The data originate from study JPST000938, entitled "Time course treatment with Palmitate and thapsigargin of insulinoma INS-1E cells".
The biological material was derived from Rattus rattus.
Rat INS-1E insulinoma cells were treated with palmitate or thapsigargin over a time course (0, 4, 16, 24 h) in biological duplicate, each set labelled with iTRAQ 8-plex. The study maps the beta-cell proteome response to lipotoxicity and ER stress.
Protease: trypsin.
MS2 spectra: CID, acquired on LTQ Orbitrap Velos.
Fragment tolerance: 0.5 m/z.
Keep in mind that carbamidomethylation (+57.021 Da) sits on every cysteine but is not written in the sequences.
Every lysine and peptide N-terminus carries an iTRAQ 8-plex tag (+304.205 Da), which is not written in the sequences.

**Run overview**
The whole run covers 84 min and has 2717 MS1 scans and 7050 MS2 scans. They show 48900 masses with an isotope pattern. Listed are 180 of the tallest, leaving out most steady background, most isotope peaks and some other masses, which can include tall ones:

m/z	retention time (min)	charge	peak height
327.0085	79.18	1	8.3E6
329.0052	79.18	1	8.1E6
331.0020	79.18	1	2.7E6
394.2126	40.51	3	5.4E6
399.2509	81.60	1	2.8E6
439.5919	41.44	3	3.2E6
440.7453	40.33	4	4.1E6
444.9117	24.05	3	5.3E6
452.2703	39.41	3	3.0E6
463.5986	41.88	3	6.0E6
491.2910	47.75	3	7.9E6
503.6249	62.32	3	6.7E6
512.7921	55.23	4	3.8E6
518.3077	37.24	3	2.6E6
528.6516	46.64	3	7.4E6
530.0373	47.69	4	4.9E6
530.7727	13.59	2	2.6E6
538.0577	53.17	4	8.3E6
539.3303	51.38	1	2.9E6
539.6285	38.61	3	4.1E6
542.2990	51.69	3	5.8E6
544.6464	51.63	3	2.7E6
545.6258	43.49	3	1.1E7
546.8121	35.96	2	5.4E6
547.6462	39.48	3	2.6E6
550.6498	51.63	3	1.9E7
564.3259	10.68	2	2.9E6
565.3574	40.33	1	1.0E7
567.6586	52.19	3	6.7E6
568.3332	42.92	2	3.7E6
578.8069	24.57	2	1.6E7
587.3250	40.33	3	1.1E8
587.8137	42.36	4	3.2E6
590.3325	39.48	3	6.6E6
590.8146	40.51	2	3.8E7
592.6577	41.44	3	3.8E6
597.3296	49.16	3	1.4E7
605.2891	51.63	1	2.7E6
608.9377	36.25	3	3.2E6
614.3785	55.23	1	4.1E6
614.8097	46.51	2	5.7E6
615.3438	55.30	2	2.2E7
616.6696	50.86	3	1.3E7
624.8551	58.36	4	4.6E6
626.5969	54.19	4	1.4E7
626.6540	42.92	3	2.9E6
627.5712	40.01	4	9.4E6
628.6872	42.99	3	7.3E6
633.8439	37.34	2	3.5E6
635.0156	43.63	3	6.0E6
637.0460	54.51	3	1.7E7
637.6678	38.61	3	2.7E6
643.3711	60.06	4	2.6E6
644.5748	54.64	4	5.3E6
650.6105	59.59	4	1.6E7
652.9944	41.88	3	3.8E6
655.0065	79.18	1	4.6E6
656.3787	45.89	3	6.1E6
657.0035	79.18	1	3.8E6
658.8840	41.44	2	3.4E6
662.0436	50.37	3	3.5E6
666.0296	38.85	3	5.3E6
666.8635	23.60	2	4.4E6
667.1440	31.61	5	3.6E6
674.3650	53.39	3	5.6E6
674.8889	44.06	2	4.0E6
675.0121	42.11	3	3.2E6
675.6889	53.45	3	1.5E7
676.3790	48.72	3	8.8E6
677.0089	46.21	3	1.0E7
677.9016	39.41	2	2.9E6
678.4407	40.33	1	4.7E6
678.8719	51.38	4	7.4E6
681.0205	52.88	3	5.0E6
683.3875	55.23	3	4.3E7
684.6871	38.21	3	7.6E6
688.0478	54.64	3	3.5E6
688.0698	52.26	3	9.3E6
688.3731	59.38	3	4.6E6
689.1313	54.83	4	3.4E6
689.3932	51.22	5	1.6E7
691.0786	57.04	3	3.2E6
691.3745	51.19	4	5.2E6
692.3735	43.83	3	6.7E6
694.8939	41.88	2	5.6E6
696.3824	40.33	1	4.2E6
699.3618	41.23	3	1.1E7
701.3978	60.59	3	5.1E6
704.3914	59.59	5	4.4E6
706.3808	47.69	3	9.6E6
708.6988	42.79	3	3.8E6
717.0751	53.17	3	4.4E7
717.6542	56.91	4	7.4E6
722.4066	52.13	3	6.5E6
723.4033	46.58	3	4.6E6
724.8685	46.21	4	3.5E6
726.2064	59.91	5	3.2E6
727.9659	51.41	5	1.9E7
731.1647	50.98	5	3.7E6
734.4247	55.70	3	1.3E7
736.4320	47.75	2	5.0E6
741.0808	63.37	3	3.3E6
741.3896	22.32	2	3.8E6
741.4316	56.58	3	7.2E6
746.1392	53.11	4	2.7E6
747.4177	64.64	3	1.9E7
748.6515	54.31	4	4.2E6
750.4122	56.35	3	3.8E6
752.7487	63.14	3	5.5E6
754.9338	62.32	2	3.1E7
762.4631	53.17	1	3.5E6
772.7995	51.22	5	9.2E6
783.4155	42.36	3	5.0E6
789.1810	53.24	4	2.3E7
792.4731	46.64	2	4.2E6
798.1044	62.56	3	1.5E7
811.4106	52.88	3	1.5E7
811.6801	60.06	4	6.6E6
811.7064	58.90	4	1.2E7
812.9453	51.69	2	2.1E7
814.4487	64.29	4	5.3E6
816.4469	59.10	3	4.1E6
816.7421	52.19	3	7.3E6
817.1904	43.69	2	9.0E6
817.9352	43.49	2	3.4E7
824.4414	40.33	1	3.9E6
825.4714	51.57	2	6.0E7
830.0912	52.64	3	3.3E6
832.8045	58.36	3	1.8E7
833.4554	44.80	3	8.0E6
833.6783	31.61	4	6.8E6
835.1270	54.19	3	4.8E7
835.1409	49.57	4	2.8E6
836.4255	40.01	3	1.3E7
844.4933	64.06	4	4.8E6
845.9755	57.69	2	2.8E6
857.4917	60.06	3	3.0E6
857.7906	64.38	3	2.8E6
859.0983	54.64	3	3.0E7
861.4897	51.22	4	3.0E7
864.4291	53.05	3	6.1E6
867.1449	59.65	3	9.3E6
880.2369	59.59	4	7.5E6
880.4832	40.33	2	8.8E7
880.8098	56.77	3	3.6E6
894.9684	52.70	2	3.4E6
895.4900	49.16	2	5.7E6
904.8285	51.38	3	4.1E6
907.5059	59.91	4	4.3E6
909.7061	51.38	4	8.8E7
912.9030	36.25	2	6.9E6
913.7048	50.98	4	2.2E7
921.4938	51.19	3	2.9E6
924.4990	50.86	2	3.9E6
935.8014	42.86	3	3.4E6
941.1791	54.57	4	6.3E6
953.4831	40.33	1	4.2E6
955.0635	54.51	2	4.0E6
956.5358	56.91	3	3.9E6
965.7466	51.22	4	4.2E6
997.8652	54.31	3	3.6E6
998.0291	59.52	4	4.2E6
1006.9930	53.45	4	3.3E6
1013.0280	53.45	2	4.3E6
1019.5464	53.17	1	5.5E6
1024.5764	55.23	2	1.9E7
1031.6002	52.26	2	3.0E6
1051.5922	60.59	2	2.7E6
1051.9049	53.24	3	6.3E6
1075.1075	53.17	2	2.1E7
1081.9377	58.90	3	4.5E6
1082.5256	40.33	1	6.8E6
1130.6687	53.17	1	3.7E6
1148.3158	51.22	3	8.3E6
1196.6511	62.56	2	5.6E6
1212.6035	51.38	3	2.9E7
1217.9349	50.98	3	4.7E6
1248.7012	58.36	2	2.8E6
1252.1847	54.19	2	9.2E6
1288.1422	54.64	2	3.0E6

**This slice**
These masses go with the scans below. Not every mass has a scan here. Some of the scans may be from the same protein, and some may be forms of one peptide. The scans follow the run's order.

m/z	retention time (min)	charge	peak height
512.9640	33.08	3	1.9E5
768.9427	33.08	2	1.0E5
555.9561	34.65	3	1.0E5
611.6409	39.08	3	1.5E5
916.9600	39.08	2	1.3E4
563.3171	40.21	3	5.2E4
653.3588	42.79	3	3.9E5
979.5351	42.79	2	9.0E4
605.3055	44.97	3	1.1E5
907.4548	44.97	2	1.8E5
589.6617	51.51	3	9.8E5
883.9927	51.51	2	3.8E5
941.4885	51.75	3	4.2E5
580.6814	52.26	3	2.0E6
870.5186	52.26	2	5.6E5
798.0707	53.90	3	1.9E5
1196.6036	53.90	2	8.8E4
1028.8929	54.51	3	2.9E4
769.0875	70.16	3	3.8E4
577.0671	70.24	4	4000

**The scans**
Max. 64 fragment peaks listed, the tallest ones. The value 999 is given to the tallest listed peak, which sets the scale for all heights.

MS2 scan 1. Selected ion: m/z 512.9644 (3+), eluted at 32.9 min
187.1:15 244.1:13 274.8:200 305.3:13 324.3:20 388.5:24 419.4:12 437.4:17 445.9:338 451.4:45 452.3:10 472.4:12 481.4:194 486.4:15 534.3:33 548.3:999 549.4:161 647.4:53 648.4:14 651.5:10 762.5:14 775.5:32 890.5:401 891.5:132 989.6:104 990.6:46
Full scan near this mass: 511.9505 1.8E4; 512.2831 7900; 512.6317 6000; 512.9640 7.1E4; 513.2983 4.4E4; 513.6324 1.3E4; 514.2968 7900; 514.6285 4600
Proposed peptide: NDLQDVPK
Est. probability: 0.99
Identified fragments:
y2^2 274.8
b4^2 388.5
b5^2 or y5^2 445.9
y1 451.4
y1 isotope 452.3
b2 534.3
y2 548.3
y2 isotope 549.4
y4 762.5
b4 775.5
b5 or y5 890.5
b6 989.6
b6 isotope 990.6

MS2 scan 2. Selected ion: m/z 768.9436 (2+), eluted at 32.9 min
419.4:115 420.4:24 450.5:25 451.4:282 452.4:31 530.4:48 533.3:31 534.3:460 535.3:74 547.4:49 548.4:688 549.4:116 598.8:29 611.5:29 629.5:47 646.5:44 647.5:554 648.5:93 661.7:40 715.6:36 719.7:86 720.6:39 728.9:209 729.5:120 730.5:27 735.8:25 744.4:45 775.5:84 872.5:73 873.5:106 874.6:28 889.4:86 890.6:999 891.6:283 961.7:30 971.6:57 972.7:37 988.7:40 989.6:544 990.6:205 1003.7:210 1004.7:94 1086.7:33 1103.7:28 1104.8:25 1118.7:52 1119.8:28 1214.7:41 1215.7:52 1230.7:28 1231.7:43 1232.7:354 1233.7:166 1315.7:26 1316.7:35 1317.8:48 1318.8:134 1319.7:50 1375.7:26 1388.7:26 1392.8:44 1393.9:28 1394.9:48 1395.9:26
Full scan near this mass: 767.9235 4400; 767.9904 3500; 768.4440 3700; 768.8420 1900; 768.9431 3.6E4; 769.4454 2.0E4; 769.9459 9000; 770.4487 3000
The same neutral mass as scan 1, at another charge and at about the same time. The peaks in common include scan 1's b2, b4, b6, y1 and y2.
Proposed peptide: NDLQDVPK
Est. probability: 0.99
Identified fragments:
b1 419.4
b1 isotope 420.4
y1 451.4
y1 isotope 452.4
y2-H2O 530.4
b2 534.3
b2 isotope 535.3
y2 548.4
y2 isotope 549.4
y3 647.5
y3 isotope 648.5
b4 775.5
b5-NH3 or y5-NH3 873.5
y5 890.6
y5 isotope 891.6
b6-H2O 971.6
b6 989.6
b6 isotope 990.6
y6 1003.7
y6 isotope 1004.7
b7 1086.7
y7 1118.7
y7 isotope 1119.8

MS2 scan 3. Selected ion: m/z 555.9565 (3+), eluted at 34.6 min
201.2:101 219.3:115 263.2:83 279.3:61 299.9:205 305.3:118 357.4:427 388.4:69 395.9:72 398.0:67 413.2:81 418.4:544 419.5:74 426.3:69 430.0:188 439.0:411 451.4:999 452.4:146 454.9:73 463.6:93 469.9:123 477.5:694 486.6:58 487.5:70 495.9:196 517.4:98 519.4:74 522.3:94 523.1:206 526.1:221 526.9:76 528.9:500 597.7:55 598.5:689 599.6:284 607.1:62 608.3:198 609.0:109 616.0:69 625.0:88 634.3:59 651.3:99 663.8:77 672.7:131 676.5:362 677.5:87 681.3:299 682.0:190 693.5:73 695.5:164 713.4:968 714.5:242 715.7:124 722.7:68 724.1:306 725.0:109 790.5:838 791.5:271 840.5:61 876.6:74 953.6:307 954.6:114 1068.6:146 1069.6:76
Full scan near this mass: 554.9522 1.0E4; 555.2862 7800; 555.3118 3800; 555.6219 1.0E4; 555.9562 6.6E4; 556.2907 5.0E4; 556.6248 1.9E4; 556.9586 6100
Proposed peptide: LEENYDM(+15.99)K
Est. probability: 0.99
Identified fragments:
y2^2 299.9
y3^2 357.4
b4^2 395.9
b1 418.4
b1 isotope 419.5
y4-H2O^2 430.0
y4^2 439.0
y1 451.4
y1 isotope 452.4
b5^2 477.5
y5^2 495.9
a2 519.4
y2 598.5
y2 isotope 599.6
b7^2 608.3
y7-H2O^2 616.0
y7^2 625.0
b3 676.5
b3 isotope 677.5
y3-H2O 695.5
y3 713.4
y3 isotope 714.5
b4 790.5
b4 isotope 791.5
y4 876.6
b5 953.6
b5 isotope 954.6
b6 1068.6
b6 isotope 1069.6

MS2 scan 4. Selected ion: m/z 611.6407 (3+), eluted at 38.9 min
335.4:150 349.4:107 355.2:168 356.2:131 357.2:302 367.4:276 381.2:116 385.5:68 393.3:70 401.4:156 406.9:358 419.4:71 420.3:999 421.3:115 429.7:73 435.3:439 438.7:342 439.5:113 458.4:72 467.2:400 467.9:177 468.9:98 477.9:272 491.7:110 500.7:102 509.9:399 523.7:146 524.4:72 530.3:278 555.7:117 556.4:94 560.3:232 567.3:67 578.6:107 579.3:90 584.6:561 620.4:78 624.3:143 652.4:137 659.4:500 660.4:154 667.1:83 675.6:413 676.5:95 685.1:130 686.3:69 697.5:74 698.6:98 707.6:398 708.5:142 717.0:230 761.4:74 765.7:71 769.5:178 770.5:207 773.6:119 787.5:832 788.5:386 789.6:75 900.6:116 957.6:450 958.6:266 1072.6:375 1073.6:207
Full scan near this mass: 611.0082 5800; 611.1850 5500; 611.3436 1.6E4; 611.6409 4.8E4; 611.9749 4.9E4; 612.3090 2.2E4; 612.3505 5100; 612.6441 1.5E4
Proposed peptide: DM(+15.99)GHDGIQEEILR
Est. probability: 0.99
Identified fragments:
b4^2 381.2
y6-H2O^2 385.5
y3 401.4
b1 420.3
b1 isotope 421.3
b5^2 438.7
b6-H2O^2 458.4
b6^2 467.2
b7^2 523.7
y4 530.3
b2 567.3
b3 624.3
b9^2 652.4
y5 659.4
y5 isotope 660.4
y12^2 707.6
b10^2 717.0
b4 761.4
y6-H2O 769.5
y6-NH3 770.5
b11^2 773.6
y6 787.5
y6 isotope 788.5
y7 900.6
y8 957.6
y8 isotope 958.6
y9 1072.6
y9 isotope 1073.6

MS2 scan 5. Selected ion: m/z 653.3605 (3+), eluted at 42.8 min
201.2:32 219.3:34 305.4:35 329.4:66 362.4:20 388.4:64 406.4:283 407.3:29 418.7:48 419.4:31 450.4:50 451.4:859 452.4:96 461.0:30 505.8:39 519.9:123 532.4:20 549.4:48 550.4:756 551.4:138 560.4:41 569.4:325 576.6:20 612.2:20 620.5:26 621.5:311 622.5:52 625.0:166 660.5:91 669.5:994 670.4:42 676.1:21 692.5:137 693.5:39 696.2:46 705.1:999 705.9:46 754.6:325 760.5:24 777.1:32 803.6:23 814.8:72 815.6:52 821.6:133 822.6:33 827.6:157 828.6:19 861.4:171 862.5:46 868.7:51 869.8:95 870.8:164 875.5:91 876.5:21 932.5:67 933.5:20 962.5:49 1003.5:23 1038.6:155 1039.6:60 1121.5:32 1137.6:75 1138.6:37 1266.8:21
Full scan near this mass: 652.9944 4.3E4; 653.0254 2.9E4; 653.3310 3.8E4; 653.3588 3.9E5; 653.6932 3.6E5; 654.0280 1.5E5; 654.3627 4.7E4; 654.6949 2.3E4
Proposed peptide: TPQEDYVEAAVK
Est. probability: 0.99
Identified fragments:
b1 406.4
b1 isotope 407.3
y1 451.4
y1 isotope 452.4
y6^2 461.0
b6^2 519.9
y2 550.4
y2 isotope 551.4
b7-H2O^2 560.4
b7^2 569.4
y3 621.5
y3 isotope 622.5
b8-H2O^2 625.0
b9-H2O^2 660.5
b9^2 669.5
y4 692.5
y4 isotope 693.5
b10^2 705.1
b11^2 754.6
b4 760.5
y11^2 777.1
y5-H2O 803.6
y5 821.6
y5 isotope 822.6
b5 875.5
b5 isotope 876.5
b6 1038.6
b6 isotope 1039.6
b7 1137.6
b7 isotope 1138.6
b8 1266.8

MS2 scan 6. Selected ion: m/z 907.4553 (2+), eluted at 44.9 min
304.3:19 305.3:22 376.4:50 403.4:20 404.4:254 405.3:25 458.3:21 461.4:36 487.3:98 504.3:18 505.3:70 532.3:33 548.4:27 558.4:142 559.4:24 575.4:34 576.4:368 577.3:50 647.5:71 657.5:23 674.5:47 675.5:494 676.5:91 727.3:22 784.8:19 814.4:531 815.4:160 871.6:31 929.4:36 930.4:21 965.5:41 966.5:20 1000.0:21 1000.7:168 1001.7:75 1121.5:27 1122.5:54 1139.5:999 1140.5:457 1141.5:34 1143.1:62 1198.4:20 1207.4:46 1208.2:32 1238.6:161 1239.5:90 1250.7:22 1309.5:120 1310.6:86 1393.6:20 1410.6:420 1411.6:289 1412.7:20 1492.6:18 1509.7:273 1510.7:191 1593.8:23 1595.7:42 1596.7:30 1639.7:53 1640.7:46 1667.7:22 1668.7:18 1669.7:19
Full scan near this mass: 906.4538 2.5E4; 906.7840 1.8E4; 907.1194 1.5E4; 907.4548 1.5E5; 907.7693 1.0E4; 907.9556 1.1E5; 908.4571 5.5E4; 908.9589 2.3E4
Proposed peptide: VTAVPLDSYCNDR
Est. probability: 0.99
Identified fragments:
a1 376.4
b1 or y3 404.4
b2-H2O 487.3
b2 505.3
a3 548.4
b3-H2O 558.4
b3-H2O isotope 559.4
b3 576.4
b3 isotope 577.3
a4 647.5
b4-H2O 657.5
b4 675.5
b4 isotope 676.5
y5 727.3
y6 814.4
y6 isotope 815.4
y7 929.4
y7 isotope 930.4
b7 1000.7
b7 isotope 1001.7
y9-H2O 1121.5
y9-NH3 1122.5
y9 1139.5
y9 isotope 1140.5
y10 1238.6
y10 isotope 1239.5
b9 1250.7
y11 1309.5
y11 isotope 1310.6
y12-NH3 1393.6
y12 1410.6
y12 isotope 1411.6
b12 1639.7
b12 isotope 1640.7

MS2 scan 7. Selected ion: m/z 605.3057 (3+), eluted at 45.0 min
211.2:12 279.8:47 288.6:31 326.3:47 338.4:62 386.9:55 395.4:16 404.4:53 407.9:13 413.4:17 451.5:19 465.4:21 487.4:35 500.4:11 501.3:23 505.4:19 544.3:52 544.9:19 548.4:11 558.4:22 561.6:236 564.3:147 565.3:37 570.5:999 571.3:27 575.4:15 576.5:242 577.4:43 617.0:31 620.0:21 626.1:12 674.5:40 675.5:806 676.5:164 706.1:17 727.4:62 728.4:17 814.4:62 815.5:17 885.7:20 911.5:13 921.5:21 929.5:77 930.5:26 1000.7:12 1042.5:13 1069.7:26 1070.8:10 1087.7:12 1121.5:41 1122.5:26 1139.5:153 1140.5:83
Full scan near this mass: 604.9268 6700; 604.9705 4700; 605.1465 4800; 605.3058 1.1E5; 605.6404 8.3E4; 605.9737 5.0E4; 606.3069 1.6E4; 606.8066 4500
Same neutral mass as scan 6, at another charge and at about the same time. Shared peaks include scan 6's b2, b3, b4, y5, y6, y7 and y9.
Proposed peptide: VTAVPLDSYCNDR
Est. probability: 0.99
Identified fragments:
y7^2 465.4
b2-H2O 487.4
b2 505.4
b3-H2O 558.4
y9-H2O^2 561.6
y4 564.3
y4 isotope 565.3
y9^2 570.5
b3 576.5
b3 isotope 577.4
b9-H2O^2 617.0
y10^2 620.0
b4 675.5
b4 isotope 676.5
y5 727.4
y5 isotope 728.4
y6 814.4
y6 isotope 815.5
b6 885.7
y7 929.5
y7 isotope 930.5
y8 1042.5
b8-H2O 1069.7
b8-H2O isotope 1070.8
b8 1087.7
y9-H2O 1121.5
y9 1139.5
y9 isotope 1140.5

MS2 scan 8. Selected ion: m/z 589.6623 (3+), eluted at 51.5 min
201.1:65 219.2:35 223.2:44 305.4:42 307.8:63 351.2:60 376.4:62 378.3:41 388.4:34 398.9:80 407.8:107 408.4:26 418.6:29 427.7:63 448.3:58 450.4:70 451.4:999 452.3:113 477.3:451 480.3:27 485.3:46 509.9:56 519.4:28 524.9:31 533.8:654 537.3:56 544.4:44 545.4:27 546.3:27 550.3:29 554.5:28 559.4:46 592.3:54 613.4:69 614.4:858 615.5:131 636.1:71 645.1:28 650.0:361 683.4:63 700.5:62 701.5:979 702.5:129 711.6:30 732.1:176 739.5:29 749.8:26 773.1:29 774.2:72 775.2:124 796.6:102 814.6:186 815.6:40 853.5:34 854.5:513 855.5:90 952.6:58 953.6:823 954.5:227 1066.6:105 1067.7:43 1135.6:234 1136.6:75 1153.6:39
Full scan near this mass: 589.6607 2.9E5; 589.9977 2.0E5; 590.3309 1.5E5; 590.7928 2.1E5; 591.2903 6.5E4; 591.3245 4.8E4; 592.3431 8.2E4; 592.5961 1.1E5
Proposed peptide: ATDFDVLSYK
Est. probability: 0.99
Identified fragments:
y2^2 307.8
y3^2 351.2
b1 376.4
y4^2 407.8
y1 451.4
y1 isotope 452.3
b2 or b6^2 477.3
b7-H2O^2 524.9
b7^2 533.8
b3 592.3
y2 614.4
y2 isotope 615.5
b9-H2O^2 650.0
y3 701.5
y3 isotope 702.5
b4 739.5
y4-H2O 796.6
y4 814.6
y4 isotope 815.6
b5 854.5
b5 isotope 855.5
b6 953.6
b6 isotope 954.5
b7 1066.6
b7 isotope 1067.7
b8-H2O 1135.6
b8-H2O isotope 1136.6
b8 1153.6

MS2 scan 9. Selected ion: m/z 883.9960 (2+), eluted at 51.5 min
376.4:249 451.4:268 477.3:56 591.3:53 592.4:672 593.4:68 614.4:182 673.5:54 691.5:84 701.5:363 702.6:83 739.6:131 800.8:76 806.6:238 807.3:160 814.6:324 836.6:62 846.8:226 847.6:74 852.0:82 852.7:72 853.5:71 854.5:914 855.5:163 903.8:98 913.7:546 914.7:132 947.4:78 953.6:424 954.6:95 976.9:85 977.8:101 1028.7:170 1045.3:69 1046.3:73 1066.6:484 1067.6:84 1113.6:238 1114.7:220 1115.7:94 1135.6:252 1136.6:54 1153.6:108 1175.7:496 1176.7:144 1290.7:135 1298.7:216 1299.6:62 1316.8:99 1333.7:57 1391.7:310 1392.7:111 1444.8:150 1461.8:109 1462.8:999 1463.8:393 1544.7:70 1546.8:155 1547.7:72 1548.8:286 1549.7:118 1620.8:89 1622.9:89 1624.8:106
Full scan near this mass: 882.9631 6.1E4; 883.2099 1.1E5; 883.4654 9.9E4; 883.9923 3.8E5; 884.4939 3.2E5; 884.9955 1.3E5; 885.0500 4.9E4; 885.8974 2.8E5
The same neutral mass as scan 8, at another charge and at about the same time. The peaks in common include that scan's b5, b6, b7, b8, y1, y2, y3 and y4.
Proposed peptide: ATDFDVLSYK
Est. probability: 0.90
Identified fragments:
b1 376.4
y1 451.4
b2 477.3
b3 592.4
b3 isotope 593.4
y2 614.4
y3 701.5
y3 isotope 702.6
b4 739.6
y4 814.6
b5-H2O 836.6
b5 854.5
b5 isotope 855.5
y5 913.7
y5 isotope 914.7
b6 953.6
b6 isotope 954.6
y6 1028.7
b7 1066.6
b7 isotope 1067.6
b8-H2O 1135.6
b8-H2O isotope 1136.6
b8 1153.6
y7 1175.7
y7 isotope 1176.7
y8 1290.7
b9-H2O 1298.7
b9-H2O isotope 1299.6
b9 1316.8
y9 1391.7
y9 isotope 1392.7

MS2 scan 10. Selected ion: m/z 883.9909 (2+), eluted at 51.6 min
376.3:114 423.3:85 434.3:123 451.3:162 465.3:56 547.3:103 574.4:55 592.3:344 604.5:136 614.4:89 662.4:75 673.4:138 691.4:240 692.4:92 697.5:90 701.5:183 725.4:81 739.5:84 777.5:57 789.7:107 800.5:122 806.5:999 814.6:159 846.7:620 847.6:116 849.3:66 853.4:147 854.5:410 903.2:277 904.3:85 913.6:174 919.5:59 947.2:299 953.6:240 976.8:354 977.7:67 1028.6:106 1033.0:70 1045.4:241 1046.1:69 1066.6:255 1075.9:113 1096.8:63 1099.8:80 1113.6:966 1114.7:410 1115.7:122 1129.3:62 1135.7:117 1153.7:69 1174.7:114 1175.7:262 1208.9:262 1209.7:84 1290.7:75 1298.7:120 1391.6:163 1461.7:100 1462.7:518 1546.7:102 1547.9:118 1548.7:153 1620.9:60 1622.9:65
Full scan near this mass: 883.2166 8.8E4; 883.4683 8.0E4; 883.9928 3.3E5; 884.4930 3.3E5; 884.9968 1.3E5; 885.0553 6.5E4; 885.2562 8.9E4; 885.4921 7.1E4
The same neutral mass as scan 8, in a different charge state and at about the same time. Recurring here: scan 8's b5, b6, b7, b8, y1, y2, y3 and y4.
Proposed peptide: ATDFDVLSYK
Est. probability: 0.99
Identified fragments:
b1 376.3
y1-NH3 434.3
y1 451.3
b3-H2O 574.4
b3 592.3
y2 614.4
y3 701.5
b4 739.5
y4 814.6
b5 854.5
y5 913.6
b6 953.6
y6 1028.6
b7 1066.6
b8-H2O 1135.7
b8 1153.7
y7 1175.7
y8 1290.7
b9-H2O 1298.7
y9 1391.6

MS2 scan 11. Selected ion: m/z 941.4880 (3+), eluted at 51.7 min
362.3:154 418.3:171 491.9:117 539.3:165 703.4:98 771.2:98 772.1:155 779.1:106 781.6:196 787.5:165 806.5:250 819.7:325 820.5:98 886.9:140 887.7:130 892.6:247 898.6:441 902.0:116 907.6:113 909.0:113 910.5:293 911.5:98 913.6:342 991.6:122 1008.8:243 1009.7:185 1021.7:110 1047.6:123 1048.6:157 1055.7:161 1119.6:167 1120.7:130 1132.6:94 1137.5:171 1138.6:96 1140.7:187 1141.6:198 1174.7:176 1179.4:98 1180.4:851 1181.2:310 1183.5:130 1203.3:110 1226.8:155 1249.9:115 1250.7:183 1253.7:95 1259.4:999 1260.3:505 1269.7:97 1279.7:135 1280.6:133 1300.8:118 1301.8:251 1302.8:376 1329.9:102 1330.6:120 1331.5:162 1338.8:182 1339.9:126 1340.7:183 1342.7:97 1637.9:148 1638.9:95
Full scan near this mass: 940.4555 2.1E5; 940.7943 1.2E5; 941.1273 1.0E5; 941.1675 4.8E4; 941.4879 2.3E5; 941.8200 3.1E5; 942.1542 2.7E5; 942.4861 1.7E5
Proposed peptide: GLSEDTTEETLKESFEGSVR
Est. probability: 0.99
Identified fragments:
b1 362.3
y4 418.3
y11^2 779.1
y7 781.6
b5 806.5
b6 907.6
y8 910.5
y8 isotope 911.5
b13^2 1021.7
b8-H2O 1119.6
b8-H2O isotope 1120.7
b8 1137.5
y18^2 1174.7
b16^2 1203.3
y9 1342.7

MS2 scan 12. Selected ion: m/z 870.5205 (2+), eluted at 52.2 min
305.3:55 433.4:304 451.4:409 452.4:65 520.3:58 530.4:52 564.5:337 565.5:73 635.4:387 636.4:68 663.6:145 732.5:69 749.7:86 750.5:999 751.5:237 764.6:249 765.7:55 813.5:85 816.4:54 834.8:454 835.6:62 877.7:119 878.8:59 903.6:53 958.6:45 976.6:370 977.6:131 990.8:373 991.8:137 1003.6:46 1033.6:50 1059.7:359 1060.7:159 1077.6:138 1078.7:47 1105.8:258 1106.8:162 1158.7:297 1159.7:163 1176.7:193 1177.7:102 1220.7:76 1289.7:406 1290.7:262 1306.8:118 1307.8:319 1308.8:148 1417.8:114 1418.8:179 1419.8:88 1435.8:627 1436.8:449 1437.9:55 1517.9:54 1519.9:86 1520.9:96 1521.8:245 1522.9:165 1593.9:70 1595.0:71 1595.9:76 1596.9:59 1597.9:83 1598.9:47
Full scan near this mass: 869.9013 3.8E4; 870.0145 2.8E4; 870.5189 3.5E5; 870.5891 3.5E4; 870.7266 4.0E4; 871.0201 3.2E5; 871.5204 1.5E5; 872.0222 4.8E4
Proposed peptide: QSDDILTVLK
Est. probability: 0.99
Identified fragments:
b1 433.4
y1 451.4
y1 isotope 452.4
b2 520.3
y2 564.5
y2 isotope 565.5
b3 635.4
b3 isotope 636.4
y3 663.6
b4-H2O 732.5
b4 750.5
b4 isotope 751.5
y4 764.6
y4 isotope 765.7
y5 877.7
y5 isotope 878.8
b6-H2O 958.6
b6 976.6
b6 isotope 977.6
y6 990.8
y6 isotope 991.8
b7-H2O 1059.7
b7 1077.6
b7 isotope 1078.7
y7 1105.8
y7 isotope 1106.8
b8-H2O 1158.7
b8 1176.7
b8 isotope 1177.7
y8 1220.7
b9 1289.7
b9 isotope 1290.7
y9 1307.8
y9 isotope 1308.8

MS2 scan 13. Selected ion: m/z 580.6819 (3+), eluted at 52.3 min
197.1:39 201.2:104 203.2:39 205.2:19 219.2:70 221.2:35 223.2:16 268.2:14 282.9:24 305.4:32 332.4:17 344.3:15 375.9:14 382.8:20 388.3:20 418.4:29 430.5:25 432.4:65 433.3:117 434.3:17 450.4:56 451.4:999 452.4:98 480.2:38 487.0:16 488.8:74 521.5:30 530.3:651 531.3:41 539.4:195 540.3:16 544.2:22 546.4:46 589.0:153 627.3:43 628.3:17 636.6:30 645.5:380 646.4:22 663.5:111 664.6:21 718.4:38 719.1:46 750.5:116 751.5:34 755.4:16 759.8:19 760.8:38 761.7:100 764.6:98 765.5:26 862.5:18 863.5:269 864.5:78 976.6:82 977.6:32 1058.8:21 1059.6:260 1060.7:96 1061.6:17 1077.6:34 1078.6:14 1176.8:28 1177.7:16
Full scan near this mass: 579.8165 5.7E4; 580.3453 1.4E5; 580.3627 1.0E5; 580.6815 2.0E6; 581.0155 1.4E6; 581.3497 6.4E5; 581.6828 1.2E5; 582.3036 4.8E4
The same neutral mass as scan 12, in a different charge state and at about the same time. Shared peaks include scan 12's b1, b4, b6, b7, b8, y1, y3 and y4.
Proposed peptide: QSDDILTVLK
Est. probability: 0.99
Identified fragments:
y2^2 282.9
y4^2 382.8
b5^2 432.4
b1 433.3
b1 isotope 434.3
y1 451.4
y1 isotope 452.4
b6^2 488.8
b7-H2O^2 530.3
b7^2 539.4
y2-H2O 546.4
b8^2 589.0
b9-H2O^2 636.6
b9^2 or y3-H2O 645.5
y3 663.5
y3 isotope 664.6
b4 750.5
b4 isotope 751.5
y4 764.6
y4 isotope 765.5
b5 863.5
b5 isotope 864.5
b6 976.6
b6 isotope 977.6
b7-H2O 1059.6
b7-H2O isotope 1060.7
b7 1077.6
b7 isotope 1078.6
b8 1176.8
b8 isotope 1177.7

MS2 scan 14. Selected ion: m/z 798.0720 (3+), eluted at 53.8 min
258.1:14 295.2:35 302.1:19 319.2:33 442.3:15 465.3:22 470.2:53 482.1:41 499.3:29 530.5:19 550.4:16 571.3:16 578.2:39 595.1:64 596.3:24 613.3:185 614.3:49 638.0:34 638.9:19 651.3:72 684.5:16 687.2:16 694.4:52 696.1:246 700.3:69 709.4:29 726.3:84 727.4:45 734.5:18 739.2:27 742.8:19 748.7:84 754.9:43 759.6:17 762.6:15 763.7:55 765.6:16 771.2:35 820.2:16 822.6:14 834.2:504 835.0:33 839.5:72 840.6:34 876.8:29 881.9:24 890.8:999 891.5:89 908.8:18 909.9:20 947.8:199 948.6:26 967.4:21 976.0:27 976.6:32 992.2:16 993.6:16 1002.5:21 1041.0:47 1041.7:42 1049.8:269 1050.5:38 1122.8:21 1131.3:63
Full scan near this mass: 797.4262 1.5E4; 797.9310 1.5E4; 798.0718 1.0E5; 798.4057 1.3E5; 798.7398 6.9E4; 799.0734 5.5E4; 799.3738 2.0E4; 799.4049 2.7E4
Proposed peptide: ARPITSEESDYLINGM(+15.99)YL
Est. probability: 0.99
Identified fragments:
y2 295.2
y4 499.3
y5 613.3
y5 isotope 614.3
b10^2 696.1
y6 726.3
y6 isotope 727.4
b12^2 834.2
y7 839.5
y7 isotope 840.6
b13^2 890.8
b14^2 947.8
b15^2 976.0
y8 1002.5
b7-H2O 1041.7
b16^2 1049.8
b17^2 1131.3

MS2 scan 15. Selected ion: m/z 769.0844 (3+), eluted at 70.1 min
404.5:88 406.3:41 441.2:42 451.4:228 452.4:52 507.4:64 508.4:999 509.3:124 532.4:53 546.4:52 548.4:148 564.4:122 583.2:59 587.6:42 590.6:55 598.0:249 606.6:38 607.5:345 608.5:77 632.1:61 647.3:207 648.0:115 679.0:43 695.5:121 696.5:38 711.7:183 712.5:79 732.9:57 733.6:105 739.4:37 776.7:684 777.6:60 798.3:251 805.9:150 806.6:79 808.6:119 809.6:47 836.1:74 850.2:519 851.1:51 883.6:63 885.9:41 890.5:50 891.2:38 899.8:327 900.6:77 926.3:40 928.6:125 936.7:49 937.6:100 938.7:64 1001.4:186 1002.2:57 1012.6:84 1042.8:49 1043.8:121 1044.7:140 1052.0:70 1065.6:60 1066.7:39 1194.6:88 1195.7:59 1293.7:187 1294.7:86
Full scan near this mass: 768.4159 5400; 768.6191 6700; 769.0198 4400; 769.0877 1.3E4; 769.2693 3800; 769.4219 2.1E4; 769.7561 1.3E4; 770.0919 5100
Proposed peptide: VQYLEQEVEEFVGK
Est. probability: 0.99
Identified fragments:
y1 451.4
y1 isotope 452.4
y2 508.4
y2 isotope 509.3
b2 532.4
b7^2 598.0
y3 607.5
y3 isotope 608.5
b8^2 647.3
b3 695.5
b3 isotope 696.5
b9^2 711.7
b10^2 776.7
y11^2 805.9
b4 808.6
b4 isotope 809.6
b11^2 850.2
y5 883.6
b12-H2O^2 890.5
b12^2 899.8
b5 937.6
b5 isotope 938.7
y6 1012.6
b6 1065.6
b6 isotope 1066.7
b7 1194.6
b7 isotope 1195.7
b8 1293.7
b8 isotope 1294.7

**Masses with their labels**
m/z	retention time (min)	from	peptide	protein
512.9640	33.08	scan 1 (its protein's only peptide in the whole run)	NDLQDVPK	Spart (rests on one peptide)
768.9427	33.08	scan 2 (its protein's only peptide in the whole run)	NDLQDVPK	Spart (rests on one peptide)
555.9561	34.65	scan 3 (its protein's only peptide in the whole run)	LEENYDM(+15.99)K	Serpinb6a (rests on one peptide)
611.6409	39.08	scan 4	DM(+15.99)GHDGIQEEILR	Ino80
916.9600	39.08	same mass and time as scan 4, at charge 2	DM(+15.99)GHDGIQEEILR	Ino80
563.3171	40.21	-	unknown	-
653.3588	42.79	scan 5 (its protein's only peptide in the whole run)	TPQEDYVEAAVK	Dhx38 (rests on one peptide)
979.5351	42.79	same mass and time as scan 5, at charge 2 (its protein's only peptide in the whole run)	TPQEDYVEAAVK	Dhx38 (rests on one peptide)
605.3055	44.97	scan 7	VTAVPLDSYCNDR	Ino80
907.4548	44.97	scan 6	VTAVPLDSYCNDR	Ino80
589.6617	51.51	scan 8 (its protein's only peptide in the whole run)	ATDFDVLSYK	Sacm1l (rests on one peptide)
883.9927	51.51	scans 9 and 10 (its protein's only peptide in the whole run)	ATDFDVLSYK	Sacm1l (rests on one peptide)
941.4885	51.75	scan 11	GLSEDTTEETLKESFEGSVR	Ncl
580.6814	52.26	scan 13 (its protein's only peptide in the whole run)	QSDDILTVLK	Iqgap2 (rests on one peptide)
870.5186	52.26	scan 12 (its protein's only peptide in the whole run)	QSDDILTVLK	Iqgap2 (rests on one peptide)
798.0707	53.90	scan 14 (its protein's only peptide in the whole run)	ARPITSEESDYLINGM(+15.99)YL	Lrp11 (rests on one peptide)
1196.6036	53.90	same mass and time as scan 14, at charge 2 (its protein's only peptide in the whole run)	ARPITSEESDYLINGM(+15.99)YL	Lrp11 (rests on one peptide)
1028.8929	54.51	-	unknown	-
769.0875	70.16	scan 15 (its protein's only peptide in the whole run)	VQYLEQEVEEFVGK	Bag4 (rests on one peptide)
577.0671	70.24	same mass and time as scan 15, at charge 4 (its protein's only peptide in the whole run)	VQYLEQEVEEFVGK	Bag4 (rests on one peptide)

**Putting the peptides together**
- Scans 4, 6 and 7: 2 peptides of Chromatin-remodeling ATPase INO80 (Ino80, D4A6Q6, Rattus norvegicus). These scans cover residues 406-418 and 1020-1032 of its 1559 residues.